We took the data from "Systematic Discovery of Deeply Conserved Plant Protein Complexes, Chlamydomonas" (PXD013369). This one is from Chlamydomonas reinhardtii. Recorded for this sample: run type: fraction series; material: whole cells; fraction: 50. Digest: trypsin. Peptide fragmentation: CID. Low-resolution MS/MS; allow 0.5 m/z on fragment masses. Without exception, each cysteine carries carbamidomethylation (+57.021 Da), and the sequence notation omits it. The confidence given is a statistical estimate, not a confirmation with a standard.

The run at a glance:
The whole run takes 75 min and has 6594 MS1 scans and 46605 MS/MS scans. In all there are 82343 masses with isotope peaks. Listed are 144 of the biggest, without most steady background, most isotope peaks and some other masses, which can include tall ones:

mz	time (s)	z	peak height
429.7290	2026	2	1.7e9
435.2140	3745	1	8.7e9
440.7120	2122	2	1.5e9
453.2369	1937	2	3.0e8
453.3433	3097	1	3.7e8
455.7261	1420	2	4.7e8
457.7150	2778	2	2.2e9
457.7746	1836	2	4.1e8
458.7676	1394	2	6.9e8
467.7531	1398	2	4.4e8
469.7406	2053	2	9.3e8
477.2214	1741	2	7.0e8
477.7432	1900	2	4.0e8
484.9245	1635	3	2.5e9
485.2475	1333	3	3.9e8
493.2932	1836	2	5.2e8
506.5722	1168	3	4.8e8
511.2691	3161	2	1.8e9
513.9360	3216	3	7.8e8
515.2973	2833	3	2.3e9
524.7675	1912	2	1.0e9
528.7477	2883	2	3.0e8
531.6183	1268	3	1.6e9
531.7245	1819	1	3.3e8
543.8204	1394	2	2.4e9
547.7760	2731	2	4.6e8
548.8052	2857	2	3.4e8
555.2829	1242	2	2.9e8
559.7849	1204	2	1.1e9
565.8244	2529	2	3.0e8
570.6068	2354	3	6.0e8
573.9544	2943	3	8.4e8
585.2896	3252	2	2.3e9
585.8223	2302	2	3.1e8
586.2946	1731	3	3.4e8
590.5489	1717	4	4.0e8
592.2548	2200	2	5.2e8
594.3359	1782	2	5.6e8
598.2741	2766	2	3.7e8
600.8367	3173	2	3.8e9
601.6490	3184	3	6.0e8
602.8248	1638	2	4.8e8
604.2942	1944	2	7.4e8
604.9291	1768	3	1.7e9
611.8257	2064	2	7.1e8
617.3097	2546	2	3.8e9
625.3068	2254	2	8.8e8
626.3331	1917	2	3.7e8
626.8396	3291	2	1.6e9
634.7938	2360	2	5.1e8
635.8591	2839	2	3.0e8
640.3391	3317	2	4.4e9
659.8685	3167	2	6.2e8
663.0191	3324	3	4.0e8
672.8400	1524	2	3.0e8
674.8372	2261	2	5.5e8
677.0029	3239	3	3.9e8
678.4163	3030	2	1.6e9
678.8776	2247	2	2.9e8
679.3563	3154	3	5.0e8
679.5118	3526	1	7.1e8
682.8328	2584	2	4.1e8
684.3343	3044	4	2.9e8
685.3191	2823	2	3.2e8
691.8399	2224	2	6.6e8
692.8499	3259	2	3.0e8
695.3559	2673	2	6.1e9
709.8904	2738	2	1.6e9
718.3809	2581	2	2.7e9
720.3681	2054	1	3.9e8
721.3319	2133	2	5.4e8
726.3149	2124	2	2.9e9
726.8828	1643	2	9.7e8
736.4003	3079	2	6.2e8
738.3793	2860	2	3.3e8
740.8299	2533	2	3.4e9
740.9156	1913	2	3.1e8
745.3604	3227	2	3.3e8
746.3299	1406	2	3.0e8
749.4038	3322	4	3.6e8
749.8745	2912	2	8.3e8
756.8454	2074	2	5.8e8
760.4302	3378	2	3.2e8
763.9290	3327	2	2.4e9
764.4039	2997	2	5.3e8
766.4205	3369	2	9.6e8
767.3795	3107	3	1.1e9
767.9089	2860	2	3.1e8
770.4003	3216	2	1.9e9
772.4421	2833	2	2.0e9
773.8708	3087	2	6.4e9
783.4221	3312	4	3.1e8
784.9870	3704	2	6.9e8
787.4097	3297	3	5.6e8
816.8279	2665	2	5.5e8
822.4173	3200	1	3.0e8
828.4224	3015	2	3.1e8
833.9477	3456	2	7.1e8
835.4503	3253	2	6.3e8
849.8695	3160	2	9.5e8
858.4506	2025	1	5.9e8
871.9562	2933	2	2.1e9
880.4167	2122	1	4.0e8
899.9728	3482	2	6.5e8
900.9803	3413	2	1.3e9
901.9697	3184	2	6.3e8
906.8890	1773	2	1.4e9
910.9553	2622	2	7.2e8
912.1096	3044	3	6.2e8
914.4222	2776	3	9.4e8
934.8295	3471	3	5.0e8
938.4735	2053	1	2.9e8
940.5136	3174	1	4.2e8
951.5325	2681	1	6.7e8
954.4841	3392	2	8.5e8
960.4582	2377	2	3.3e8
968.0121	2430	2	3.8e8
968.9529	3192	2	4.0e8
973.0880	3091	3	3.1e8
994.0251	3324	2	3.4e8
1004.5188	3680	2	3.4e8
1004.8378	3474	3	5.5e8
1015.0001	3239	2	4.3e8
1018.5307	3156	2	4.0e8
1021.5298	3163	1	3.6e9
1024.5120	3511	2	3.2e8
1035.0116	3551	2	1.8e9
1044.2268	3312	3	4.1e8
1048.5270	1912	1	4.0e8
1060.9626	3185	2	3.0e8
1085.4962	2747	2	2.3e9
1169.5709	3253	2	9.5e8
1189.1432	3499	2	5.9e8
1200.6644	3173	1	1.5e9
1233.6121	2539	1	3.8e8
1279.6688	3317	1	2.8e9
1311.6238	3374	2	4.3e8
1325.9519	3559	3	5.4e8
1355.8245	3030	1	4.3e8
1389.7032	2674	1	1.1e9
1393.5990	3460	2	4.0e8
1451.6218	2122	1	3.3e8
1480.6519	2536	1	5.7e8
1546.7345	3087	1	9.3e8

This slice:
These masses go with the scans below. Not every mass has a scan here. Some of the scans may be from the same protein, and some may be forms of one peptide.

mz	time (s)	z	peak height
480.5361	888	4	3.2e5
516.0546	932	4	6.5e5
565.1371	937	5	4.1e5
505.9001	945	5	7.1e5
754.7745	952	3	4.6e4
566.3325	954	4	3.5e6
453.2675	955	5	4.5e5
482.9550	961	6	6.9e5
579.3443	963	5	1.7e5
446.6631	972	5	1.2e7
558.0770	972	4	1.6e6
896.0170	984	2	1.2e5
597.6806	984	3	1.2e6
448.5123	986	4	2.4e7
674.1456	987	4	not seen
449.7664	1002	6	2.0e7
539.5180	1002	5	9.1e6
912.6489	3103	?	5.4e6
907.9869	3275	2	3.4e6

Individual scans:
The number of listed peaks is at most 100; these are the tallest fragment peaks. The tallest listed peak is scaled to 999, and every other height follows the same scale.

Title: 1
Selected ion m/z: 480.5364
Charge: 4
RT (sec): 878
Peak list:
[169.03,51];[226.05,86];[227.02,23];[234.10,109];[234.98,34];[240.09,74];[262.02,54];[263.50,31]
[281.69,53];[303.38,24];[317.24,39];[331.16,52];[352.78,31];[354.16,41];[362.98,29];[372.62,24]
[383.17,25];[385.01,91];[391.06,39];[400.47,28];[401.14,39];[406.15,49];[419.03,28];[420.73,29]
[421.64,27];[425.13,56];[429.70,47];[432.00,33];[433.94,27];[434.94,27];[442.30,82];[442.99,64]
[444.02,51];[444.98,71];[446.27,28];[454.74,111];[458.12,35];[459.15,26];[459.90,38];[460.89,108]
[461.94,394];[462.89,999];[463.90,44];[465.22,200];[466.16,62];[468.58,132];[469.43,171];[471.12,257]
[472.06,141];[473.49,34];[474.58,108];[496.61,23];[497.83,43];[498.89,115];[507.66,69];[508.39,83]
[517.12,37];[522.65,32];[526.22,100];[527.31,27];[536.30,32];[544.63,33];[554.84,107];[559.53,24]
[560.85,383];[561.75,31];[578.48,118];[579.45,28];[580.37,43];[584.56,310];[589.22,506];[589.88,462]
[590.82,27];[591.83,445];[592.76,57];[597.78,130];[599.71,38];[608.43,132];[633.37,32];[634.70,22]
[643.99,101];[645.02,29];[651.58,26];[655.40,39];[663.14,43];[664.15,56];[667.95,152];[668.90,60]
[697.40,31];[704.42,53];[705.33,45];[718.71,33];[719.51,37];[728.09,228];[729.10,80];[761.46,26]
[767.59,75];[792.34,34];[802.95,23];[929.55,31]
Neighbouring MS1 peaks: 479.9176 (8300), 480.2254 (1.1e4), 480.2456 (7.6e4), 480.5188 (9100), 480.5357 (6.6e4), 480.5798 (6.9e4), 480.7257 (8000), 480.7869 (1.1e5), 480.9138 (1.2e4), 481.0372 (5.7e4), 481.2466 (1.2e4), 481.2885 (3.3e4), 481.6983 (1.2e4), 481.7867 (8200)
Suggested sequence: PAAPQPAAPKPAAPKPGPKK [99%]
From: Uncharacterized protein (CHLRE_06g285401v5, A0A2K3DPX1)
Assigned peaks: 169.03 b2+; 240.09 b3+; 465.22 b5+ or b10++; 508.39 y5-H2O+; 526.22 y5+; 527.31 y5+ iso1; 560.85 y17+++; 584.56 y18+++ or b13++; 591.83 b19+++; 608.43 y12++ or y19+++; 643.99 y13++; 704.42 b8+; 728.09 y15++; 929.55 b10+

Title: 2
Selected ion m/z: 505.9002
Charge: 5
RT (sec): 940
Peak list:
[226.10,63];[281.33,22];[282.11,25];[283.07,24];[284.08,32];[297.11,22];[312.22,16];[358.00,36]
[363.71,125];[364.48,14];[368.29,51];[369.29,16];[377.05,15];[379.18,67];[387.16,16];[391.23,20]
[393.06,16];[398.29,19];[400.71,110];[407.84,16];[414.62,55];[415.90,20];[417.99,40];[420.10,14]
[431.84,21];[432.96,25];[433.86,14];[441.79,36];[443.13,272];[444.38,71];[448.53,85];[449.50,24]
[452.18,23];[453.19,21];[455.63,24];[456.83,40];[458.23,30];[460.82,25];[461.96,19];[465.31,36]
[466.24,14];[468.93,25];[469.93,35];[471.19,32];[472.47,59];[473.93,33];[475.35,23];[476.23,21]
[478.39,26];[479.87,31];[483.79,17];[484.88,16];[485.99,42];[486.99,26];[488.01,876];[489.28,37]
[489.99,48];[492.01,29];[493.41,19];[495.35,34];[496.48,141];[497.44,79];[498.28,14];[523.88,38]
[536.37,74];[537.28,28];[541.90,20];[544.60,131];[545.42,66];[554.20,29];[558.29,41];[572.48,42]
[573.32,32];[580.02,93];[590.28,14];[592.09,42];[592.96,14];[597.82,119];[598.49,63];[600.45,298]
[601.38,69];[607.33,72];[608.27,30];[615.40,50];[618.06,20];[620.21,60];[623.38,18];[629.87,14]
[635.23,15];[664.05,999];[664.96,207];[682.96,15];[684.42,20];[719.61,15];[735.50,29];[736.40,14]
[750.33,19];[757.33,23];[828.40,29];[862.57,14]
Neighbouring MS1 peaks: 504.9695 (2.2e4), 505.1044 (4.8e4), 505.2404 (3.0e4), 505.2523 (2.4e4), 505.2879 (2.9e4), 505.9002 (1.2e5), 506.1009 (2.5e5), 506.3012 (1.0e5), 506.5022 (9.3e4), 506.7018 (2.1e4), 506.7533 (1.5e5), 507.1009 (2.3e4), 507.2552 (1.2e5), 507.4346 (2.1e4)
Suggested sequence: APKPAAAKPAAPQPAAPKPAAPKPGPK [99%]
From: Uncharacterized protein (CHLRE_06g285401v5, A0A2K3DPX1)
Assigned peaks: 297.11 b3+; 400.71 b13+++; 443.13 y14+++; 465.31 b5+; 466.24 b5+ iso1; 488.01 b11++; 544.60 y11++; 580.02 y12++; 597.82 y19+++; 600.45 b13++; 607.33 b7+; 608.27 b7+ iso1; 664.05 y14++; 735.50 b8+; 736.40 b8+ iso1

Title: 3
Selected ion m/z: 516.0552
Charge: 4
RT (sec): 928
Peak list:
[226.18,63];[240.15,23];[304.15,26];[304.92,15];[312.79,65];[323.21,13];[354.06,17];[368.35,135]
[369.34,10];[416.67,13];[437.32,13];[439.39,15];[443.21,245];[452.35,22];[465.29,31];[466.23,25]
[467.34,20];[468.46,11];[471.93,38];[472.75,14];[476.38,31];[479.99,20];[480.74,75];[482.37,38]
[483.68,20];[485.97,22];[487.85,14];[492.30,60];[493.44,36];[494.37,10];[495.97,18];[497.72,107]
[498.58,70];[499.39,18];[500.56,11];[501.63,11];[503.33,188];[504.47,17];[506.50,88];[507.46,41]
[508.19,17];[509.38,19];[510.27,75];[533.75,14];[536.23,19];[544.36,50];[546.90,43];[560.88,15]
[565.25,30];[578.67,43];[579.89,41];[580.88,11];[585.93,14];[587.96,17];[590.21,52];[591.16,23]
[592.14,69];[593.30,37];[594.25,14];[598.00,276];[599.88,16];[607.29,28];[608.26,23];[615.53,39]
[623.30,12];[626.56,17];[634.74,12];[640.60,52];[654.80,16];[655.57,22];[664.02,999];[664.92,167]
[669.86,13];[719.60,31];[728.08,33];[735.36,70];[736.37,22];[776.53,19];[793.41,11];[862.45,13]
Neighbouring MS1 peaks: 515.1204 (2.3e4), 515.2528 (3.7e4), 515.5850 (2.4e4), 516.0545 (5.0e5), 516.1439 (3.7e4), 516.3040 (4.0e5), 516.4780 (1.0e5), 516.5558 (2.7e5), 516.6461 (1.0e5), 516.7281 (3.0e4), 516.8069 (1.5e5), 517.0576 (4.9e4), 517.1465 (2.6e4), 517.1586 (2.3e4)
Against scan 2, the neutral mass is about 464.27 Da lighter. Shared peaks include that scan's y11++, y14++ and y19+++.
Suggested sequence: AAKPAAPQPAAPKPAAPKPGPK [99%]
From: Uncharacterized protein (CHLRE_06g285401v5, A0A2K3DPX1)
Assigned peaks: 368.35 b4+ or b8++; 443.21 y14+++ or b10-H2O++; 492.30 b6-H2O+; 510.27 b6+; 544.36 y11++; 598.00 y19+++; 607.29 b7+; 615.53 y13++; 664.02 y14++; 728.08 y15++; 735.36 b8+; 736.37 b8+ iso1

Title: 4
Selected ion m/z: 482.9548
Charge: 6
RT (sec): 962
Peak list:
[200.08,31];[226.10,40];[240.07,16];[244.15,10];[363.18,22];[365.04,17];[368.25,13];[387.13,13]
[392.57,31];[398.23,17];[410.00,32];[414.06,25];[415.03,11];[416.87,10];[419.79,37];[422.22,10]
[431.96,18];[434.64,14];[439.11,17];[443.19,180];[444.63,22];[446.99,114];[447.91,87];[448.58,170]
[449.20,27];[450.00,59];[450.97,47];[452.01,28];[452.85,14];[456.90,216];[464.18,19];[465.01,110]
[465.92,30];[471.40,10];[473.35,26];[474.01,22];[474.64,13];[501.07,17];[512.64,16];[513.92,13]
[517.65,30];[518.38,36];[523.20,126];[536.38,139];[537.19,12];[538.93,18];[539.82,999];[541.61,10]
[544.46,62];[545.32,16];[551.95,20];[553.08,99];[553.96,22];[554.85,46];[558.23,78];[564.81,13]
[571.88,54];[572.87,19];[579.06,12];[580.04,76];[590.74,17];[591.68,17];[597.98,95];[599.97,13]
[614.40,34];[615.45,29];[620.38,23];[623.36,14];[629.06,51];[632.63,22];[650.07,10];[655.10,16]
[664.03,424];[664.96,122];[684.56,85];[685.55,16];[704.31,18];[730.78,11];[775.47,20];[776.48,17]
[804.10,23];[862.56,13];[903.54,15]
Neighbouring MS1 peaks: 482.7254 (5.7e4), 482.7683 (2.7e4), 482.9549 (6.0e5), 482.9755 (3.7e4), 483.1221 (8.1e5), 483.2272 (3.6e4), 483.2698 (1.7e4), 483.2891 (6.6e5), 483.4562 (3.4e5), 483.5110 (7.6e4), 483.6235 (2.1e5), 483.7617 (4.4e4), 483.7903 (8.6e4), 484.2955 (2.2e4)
Relative to scan 2, the neutral mass is about 367.22 Da heavier. Shared peaks include scan 2's y11++ and y19+++. Shifted by that mass, divided by the ion's charge: scan 2's b13+++ to 523.20 (b17+++ here).
Suggested sequence: AKPAAPKPAAAKPAAPQPAAPKPAAPKPGPK [99%]
From: Uncharacterized protein (CHLRE_06g285401v5, A0A2K3DPX1)
Assigned peaks: 200.08 b2+; 523.20 b17+++; 536.38 b6+; 537.19 b6+ iso1; 544.46 y11++; 597.98 y19+++; 664.03 y14++ or y21+++

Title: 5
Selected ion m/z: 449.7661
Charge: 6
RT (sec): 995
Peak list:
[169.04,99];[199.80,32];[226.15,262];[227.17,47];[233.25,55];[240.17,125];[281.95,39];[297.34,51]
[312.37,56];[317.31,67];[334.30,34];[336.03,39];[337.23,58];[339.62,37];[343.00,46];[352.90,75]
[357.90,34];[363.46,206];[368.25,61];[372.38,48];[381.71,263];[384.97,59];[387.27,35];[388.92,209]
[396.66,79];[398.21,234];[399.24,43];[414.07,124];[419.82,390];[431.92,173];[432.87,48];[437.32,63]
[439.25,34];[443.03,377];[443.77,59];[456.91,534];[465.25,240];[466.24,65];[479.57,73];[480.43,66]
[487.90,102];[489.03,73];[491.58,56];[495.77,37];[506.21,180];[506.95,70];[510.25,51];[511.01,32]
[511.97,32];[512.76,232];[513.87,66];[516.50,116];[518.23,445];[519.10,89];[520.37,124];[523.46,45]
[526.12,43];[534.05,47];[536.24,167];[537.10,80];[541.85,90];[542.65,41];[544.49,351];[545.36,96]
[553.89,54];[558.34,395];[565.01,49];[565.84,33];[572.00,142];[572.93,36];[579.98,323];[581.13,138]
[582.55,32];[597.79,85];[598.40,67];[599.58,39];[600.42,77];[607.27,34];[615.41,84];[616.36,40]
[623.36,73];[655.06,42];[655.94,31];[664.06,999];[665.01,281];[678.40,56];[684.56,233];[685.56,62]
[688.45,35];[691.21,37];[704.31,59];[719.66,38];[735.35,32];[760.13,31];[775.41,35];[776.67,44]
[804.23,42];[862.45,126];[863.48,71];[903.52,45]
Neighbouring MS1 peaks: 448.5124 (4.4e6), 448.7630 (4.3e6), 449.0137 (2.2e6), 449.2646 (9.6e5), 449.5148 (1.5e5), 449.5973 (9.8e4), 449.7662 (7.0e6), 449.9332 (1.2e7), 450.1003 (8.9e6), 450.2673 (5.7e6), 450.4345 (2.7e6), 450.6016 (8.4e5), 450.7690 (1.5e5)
Compared with scan 2, this peptide measures about 168.09 Da heavier. The peaks in common include scan 2's y11++, y12++, y14++, y14+++ and y19+++. Shifted by that mass, divided by the ion's charge: that scan's b3+ to 465.25 (b5+ here), b7+ to 775.41 (b9+ here), b8+ to 903.52 (b10+ here), b11++ to 572.00 (b13++ here), b13++ to 684.56 (b15++ here).
Suggested sequence: PAAPKPAAAKPAAPQPAAPKPAAPKPGPK [99%]
From: Uncharacterized protein (CHLRE_06g285401v5, A0A2K3DPX1)
Assigned peaks: 169.04 b2+; 226.15 y2-H2O+; 240.17 b3+; 337.23 b4+; 398.21 y4+; 399.24 y4+ iso1; 414.07 b14+++; 431.92 y9++; 443.03 y14+++; 456.91 b15+++; 465.25 b5+; 466.24 b5+ iso1; 512.76 b17+++; 518.23 y16+++; 541.85 y17+++; 544.49 y11++; 572.00 b13++; 579.98 y12++; 597.79 y19+++; 615.41 b7-H2O+ or y13++; 623.36 y6+; 664.06 y14++; 684.56 b15++; 704.31 b8+; 775.41 b9+; 862.45 y9+; 863.48 y9+ iso1; 903.52 b10+

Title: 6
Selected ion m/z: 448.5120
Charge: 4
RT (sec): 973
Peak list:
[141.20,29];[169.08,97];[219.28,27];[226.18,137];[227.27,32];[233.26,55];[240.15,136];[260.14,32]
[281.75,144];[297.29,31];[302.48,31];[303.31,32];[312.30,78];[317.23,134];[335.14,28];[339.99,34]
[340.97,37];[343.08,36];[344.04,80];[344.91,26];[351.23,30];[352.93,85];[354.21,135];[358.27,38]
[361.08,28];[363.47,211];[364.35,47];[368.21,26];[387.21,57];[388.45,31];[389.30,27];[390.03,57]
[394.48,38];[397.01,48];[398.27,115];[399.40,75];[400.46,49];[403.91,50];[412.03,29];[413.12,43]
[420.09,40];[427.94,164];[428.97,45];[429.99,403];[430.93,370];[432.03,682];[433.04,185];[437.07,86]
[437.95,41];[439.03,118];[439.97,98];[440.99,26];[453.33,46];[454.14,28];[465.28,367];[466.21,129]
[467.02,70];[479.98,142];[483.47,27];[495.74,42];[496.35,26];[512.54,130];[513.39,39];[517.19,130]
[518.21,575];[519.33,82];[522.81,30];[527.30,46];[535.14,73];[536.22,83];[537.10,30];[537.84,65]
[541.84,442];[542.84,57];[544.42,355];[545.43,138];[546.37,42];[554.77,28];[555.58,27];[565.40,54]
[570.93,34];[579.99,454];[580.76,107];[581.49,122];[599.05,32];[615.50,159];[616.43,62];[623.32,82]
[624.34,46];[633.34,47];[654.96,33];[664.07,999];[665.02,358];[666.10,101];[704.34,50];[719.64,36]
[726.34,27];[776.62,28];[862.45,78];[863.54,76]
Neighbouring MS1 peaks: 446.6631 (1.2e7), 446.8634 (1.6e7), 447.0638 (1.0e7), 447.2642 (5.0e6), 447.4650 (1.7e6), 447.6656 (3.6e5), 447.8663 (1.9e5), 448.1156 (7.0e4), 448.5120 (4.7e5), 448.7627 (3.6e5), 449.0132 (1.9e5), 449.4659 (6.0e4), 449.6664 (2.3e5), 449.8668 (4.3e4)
Relative to scan 1, the neutral mass is about 128.10 Da lighter. The peaks in common include that scan's b2+, b3+ and b8+. Shifted by that mass, divided by the ion's charge: that scan's y5+ to 398.27 (y4+ here), y13++ to 579.99 (y12++ here), y15++ to 664.07 (y14++ here), y17+++ to 518.21 (y16+++ here).
Suggested sequence: PAAPQPAAPKPAAPKPGPK [99%]
From: Uncharacterized protein (CHLRE_06g285401v5, A0A2K3DPX1)
Assigned peaks: 169.08 b2+; 226.18 y2-H2O+; 240.15 b3+; 352.93 b8++; 363.47 y11+++; 398.27 y4+; 432.03 y9++; 465.28 b5+ or b10++; 518.21 y16+++; 541.84 y17+++; 544.42 y11++; 579.99 y12++; 615.50 y13++; 623.32 y6+; 664.07 y14++; 704.34 b8+; 862.45 y9+

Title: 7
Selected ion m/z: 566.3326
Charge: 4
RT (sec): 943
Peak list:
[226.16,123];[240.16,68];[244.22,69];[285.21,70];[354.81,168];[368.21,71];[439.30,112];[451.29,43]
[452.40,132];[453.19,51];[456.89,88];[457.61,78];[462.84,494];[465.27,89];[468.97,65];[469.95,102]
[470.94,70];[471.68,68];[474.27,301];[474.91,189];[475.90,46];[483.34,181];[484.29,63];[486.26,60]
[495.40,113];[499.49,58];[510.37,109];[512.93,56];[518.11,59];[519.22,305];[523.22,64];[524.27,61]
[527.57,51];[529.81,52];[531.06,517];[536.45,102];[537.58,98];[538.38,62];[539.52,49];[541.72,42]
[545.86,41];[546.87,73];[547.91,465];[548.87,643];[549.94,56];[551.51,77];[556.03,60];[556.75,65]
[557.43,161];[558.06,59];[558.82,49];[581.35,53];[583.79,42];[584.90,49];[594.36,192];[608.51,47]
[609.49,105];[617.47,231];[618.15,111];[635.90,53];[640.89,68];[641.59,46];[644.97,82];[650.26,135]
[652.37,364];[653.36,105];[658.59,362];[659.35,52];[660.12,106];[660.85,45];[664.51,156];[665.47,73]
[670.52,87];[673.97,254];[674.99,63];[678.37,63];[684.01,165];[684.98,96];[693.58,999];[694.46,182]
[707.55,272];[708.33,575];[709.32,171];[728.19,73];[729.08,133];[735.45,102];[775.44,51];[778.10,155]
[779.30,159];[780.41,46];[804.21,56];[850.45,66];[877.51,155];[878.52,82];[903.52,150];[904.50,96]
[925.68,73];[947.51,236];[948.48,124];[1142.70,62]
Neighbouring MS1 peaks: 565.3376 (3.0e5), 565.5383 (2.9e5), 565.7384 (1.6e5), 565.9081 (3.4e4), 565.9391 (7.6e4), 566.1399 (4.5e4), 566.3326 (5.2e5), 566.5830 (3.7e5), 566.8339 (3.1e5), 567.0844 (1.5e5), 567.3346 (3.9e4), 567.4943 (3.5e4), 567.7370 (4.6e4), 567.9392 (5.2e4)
Suggested sequence: AAAAKPAAPKPAAAKPAAPQPAAPK [99%]
From: Uncharacterized protein (CHLRE_06g285401v5, A0A2K3DPX1)
Assigned peaks: 226.16 y2-H2O+; 244.22 y2+; 285.21 b4+; 354.81 y7++; 368.21 y4-H2O+; 439.30 b10++ or b15+++; 462.84 y15+++; 465.27 y5-H2O+; 474.27 y10++; 483.34 y5+; 484.29 y5+ iso1; 495.40 b17+++; 510.37 b6+; 519.22 b18+++; 581.35 b7+; 609.49 y13++; 617.47 y20+++; 644.97 y14++; 652.37 b8+; 653.36 b8+ iso1; 658.59 b15++; 673.97 b23+++; 684.01 y22+++; 693.58 y15++; 708.33 y7+; 709.32 y7+ iso1; 778.10 b18++; 779.30 y8+; 780.41 y8+ iso1; 850.45 y9+; 877.51 b10+; 878.52 b10+ iso1; 925.68 y20++; 947.51 y10+; 948.48 y10+ iso1

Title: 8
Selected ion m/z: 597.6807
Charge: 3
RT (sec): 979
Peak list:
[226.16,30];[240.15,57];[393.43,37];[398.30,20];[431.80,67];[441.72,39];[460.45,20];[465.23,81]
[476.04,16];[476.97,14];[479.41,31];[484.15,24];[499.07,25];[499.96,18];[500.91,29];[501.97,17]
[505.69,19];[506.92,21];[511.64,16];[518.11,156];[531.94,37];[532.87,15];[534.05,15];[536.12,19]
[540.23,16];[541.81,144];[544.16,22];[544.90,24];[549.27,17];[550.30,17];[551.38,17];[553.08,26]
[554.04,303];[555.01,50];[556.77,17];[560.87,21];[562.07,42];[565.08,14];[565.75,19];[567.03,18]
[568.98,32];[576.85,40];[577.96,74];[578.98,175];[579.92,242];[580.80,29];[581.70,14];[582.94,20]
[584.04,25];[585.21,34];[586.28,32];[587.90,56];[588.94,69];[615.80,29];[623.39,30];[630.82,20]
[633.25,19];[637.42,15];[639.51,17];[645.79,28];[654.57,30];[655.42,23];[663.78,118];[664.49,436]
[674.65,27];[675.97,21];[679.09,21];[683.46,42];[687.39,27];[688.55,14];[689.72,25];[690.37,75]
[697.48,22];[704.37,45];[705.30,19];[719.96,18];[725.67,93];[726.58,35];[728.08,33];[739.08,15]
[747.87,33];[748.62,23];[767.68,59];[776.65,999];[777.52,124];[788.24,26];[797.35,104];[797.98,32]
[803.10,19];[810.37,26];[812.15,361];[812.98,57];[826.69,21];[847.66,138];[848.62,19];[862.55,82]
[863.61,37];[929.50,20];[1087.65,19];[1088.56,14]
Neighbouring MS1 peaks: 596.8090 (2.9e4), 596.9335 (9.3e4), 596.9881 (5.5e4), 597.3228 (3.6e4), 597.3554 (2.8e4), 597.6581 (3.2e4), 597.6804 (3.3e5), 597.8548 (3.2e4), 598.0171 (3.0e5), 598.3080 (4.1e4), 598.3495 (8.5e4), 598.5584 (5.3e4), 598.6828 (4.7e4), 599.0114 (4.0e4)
Same neutral mass as scan 6, at another charge and at about the same time. Recurring here: scan 6's b8+, y6+, y9+, y9++, y12++, y14++, y16+++ and y17+++.
Suggested sequence: PAAPQPAAPKPAAPKPGPK [99%]
From: Uncharacterized protein (CHLRE_06g285401v5, A0A2K3DPX1)
Assigned peaks: 240.15 b3+; 431.80 y9++; 465.23 b5+ or b10++; 518.11 y16+++; 541.81 y17+++; 579.92 y12++; 623.39 y6+; 663.78 y14++; 687.39 b8-NH3+; 688.55 b8-NH3+ iso1; 697.48 b15++; 704.37 b8+; 705.30 b8+ iso1; 728.08 y15++; 776.65 y16++; 812.15 y17++; 847.66 y18++; 862.55 y9+; 863.61 y9+ iso1

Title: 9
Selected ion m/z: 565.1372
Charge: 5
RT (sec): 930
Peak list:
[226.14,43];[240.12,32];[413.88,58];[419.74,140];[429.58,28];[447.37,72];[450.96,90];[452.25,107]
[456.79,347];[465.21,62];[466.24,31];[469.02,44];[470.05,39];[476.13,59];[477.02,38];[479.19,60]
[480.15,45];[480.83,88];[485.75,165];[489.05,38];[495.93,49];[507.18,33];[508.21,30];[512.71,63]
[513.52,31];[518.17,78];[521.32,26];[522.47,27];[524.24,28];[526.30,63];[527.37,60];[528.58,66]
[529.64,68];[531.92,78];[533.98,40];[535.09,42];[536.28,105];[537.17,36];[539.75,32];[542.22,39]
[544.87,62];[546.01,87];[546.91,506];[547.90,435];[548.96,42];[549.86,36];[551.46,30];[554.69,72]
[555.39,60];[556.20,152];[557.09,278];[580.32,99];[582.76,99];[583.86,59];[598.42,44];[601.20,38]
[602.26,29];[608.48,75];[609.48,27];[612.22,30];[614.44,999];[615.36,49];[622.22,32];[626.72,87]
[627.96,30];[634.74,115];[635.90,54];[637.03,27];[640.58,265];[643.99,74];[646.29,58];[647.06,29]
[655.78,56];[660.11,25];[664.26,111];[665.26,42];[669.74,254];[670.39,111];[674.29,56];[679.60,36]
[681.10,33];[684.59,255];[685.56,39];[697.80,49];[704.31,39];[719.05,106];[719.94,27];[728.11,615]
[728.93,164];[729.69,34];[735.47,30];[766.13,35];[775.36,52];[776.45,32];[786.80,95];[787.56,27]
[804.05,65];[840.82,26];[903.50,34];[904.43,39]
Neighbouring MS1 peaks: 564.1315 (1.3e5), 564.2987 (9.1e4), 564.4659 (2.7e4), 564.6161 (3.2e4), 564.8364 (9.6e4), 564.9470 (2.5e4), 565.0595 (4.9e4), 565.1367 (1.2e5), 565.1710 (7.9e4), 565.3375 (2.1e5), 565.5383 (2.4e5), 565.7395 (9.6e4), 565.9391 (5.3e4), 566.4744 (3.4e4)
Against scan 5, this peptide measures about 128.10 Da heavier. The peaks in common include scan 5's b3+, b5+, b9+, b10+, b15++ and b15+++. Moved by the same mass, divided by the ion's charge: scan 5's y4+ to 526.30 (y5+ here), y14++ to 728.11 (y15++ here), y14+++ to 485.75 (y15+++ here), y19+++ to 640.58 (y20+++ here).
Suggested sequence: PAAPKPAAAKPAAPQPAAPKPAAPKPGPKK [99%]
From: Uncharacterized protein (CHLRE_06g285401v5, A0A2K3DPX1)
Assigned peaks: 240.12 b3+; 452.25 b10++; 456.79 b15+++; 465.21 b5+; 485.75 y15+++; 526.30 y5+; 536.28 b12++ or b18+++; 640.58 y20+++; 684.59 b15++; 728.11 y15++; 775.36 b9+; 776.45 b9+ iso1; 786.80 y25+++; 903.50 b10+

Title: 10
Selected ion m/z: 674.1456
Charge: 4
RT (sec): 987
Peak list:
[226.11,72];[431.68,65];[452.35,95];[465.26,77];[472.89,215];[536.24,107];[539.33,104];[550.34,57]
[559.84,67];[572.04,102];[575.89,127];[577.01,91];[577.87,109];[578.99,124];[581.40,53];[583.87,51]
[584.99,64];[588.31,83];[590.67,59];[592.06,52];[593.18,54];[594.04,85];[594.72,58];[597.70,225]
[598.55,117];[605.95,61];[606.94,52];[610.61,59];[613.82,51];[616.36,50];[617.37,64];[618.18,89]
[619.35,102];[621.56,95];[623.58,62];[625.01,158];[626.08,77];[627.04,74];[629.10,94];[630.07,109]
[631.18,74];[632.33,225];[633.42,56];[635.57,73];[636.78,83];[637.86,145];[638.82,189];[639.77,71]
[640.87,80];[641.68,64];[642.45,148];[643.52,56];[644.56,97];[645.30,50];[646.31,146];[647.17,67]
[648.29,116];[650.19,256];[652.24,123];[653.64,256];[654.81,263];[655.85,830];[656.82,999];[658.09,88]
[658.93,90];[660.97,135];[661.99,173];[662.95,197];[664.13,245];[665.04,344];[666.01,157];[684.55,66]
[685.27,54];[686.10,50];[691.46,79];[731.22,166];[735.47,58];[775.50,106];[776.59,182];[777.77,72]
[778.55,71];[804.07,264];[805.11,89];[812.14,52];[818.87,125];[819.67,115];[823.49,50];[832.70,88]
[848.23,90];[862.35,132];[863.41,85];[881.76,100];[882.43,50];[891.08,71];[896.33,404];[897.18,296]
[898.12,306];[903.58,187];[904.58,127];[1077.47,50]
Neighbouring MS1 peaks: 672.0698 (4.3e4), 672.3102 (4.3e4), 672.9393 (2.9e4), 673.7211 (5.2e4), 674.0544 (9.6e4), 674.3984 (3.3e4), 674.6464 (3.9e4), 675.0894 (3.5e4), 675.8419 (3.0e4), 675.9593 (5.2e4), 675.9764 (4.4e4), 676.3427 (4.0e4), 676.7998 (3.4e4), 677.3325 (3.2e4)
The same neutral mass as scan 5, in a different charge state and at about the same time. Recurring here: that scan's b5+, b9+, b10+, b13++, b15++, y6+ and y9+.
Suggested sequence: PAAPKPAAAKPAAPQPAAPKPAAPKPGPK [90%]
From: Uncharacterized protein (CHLRE_06g285401v5, A0A2K3DPX1)
Assigned peaks: 226.11 y2-H2O+; 452.35 b10++; 465.26 b5+; 572.04 b13++; 616.36 b7-NH3+; 623.58 y6+; 664.13 y14++ or y21+++; 684.55 b15++; 775.50 b9+; 776.59 y16++; 804.07 b18++; 812.14 y17++; 862.35 y9+; 863.41 y9+ iso1; 896.33 y19++; 903.58 b10+; 904.58 b10+ iso1

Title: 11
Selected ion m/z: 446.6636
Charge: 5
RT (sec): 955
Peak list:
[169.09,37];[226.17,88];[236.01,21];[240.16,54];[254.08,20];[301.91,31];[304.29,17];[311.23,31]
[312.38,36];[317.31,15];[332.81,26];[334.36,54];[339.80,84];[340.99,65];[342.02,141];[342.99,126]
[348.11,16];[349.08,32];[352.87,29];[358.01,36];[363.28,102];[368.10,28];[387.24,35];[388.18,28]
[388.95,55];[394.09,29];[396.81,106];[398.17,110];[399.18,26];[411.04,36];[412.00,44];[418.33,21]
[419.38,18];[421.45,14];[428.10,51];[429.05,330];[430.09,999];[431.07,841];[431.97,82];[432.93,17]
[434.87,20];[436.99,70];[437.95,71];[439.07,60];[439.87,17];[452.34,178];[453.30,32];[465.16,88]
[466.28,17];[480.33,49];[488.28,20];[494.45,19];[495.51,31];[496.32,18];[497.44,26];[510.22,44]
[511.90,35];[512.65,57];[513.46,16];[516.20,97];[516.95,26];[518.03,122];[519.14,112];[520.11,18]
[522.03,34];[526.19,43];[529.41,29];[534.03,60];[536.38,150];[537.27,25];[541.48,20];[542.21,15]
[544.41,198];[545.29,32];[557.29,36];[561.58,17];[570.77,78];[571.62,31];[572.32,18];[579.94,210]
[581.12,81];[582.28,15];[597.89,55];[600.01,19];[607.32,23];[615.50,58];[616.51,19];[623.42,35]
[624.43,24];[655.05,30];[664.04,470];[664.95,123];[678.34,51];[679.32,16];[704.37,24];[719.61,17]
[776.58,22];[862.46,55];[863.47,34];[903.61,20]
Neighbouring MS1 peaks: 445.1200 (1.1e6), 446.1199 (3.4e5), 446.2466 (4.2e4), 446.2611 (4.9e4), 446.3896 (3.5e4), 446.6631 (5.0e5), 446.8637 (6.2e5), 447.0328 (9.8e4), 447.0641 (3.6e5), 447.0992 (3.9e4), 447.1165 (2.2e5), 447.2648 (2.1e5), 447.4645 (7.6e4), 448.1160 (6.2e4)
Compared with scan 3, this peptide measures about 168.09 Da heavier. Recurring here: that scan's y11++ and y14++. Shifted by that mass: that scan's b6+ to 678.34 (b8+ here), b8+ to 903.61 (b10+ here).
Suggested sequence: PAAAKPAAPQPAAPKPAAPKPGPK [99%]
From: Uncharacterized protein (CHLRE_06g285401v5, A0A2K3DPX1)
Assigned peaks: 169.09 b2+; 226.17 y2-H2O+; 240.16 b3+; 311.23 b4+; 339.80 b8++; 398.17 y4+; 399.18 y4+ iso1; 452.34 b10++; 518.03 y16+++; 536.38 b6+ or b12++; 544.41 y11++; 579.94 y12++; 607.32 b7+; 623.42 y6+; 664.04 y14++; 678.34 b8+; 679.32 b8+ iso1; 862.46 y9+; 863.47 y9+ iso1; 903.61 b10+

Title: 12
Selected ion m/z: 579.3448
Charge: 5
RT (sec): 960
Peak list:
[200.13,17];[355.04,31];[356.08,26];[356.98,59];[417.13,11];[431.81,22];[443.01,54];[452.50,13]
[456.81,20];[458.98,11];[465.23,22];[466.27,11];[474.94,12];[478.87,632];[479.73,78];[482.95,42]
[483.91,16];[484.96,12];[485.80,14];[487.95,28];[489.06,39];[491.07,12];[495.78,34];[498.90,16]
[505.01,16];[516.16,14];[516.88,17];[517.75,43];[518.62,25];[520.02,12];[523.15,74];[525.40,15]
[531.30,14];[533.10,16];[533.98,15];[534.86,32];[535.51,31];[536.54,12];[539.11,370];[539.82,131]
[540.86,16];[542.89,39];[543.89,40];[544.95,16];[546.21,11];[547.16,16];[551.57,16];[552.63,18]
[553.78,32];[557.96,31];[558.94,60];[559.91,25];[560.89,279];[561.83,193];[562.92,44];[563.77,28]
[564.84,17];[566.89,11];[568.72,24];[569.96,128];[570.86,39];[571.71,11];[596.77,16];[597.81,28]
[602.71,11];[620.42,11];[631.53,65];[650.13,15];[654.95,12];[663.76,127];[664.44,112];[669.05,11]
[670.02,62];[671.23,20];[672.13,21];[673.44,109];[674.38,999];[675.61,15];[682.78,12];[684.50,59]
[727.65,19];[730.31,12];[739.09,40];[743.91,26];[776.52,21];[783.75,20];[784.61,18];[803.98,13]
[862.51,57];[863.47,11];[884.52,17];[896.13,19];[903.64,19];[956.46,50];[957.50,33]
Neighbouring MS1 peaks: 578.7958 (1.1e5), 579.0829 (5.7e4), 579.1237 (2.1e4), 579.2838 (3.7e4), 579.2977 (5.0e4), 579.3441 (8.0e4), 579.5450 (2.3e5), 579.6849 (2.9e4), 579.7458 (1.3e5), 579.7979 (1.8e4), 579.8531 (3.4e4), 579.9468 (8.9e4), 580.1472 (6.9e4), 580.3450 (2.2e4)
Against scan 10, this peptide measures about 199.13 Da heavier. The peaks in common include that scan's y9+ and y16++. Shifted by that mass: that scan's b5+ to 664.44 (b7+ here).
Suggested sequence: AKPAAPKPAAAKPAAPQPAAPKPAAPKPGPK [80%]
From: Uncharacterized protein (CHLRE_06g285401v5, A0A2K3DPX1), if the peptide is right
Assigned peaks: 478.87 b11-H2O++; 663.76 y14++; 664.44 b7+; 776.52 y16++; 862.51 y9+; 863.47 y9+ iso1

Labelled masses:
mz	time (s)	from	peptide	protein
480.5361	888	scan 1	PAAPQPAAPKPAAPKPGPKK	Uncharacterized protein (A0A2K3DPX1)
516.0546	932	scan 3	AAKPAAPQPAAPKPAAPKPGPK	Uncharacterized protein (A0A2K3DPX1)
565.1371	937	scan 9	PAAPKPAAAKPAAPQPAAPKPAAPKPGPKK	Uncharacterized protein (A0A2K3DPX1)
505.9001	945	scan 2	APKPAAAKPAAPQPAAPKPAAPKPGPK	Uncharacterized protein (A0A2K3DPX1)
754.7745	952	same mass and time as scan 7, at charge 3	AAAAKPAAPKPAAAKPAAPQPAAPK	Uncharacterized protein (A0A2K3DPX1)
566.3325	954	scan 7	AAAAKPAAPKPAAAKPAAPQPAAPK	Uncharacterized protein (A0A2K3DPX1)
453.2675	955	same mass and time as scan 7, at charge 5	AAAAKPAAPKPAAAKPAAPQPAAPK	Uncharacterized protein (A0A2K3DPX1)
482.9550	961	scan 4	AKPAAPKPAAAKPAAPQPAAPKPAAPKPGPK	Uncharacterized protein (A0A2K3DPX1)
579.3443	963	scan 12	AKPAAPKPAAAKPAAPQPAAPKPAAPKPGPK (uncertain)	Uncharacterized protein (A0A2K3DPX1), if the peptide is right
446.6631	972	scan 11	PAAAKPAAPQPAAPKPAAPKPGPK	Uncharacterized protein (A0A2K3DPX1)
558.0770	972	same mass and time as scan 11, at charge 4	PAAAKPAAPQPAAPKPAAPKPGPK	Uncharacterized protein (A0A2K3DPX1)
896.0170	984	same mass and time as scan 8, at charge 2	PAAPQPAAPKPAAPKPGPK	Uncharacterized protein (A0A2K3DPX1)
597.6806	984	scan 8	PAAPQPAAPKPAAPKPGPK	Uncharacterized protein (A0A2K3DPX1)
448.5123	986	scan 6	PAAPQPAAPKPAAPKPGPK	Uncharacterized protein (A0A2K3DPX1)
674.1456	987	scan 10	PAAPKPAAAKPAAPQPAAPKPAAPKPGPK	Uncharacterized protein (A0A2K3DPX1)
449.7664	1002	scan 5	PAAPKPAAAKPAAPQPAAPKPAAPKPGPK	Uncharacterized protein (A0A2K3DPX1)
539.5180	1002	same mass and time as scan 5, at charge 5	PAAPKPAAAKPAAPQPAAPKPAAPKPGPK	Uncharacterized protein (A0A2K3DPX1)
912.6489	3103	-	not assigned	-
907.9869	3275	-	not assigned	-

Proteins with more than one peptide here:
- Scans 1, 2, 3, 4, 5, 6, 7, 8, 9, 10 and 11: 9 peptides of Uncharacterized protein (CHLRE_06g285401v5, A0A2K3DPX1). These scans cover residues 144-178 of its 178 residues. Scan 12 may belong here too.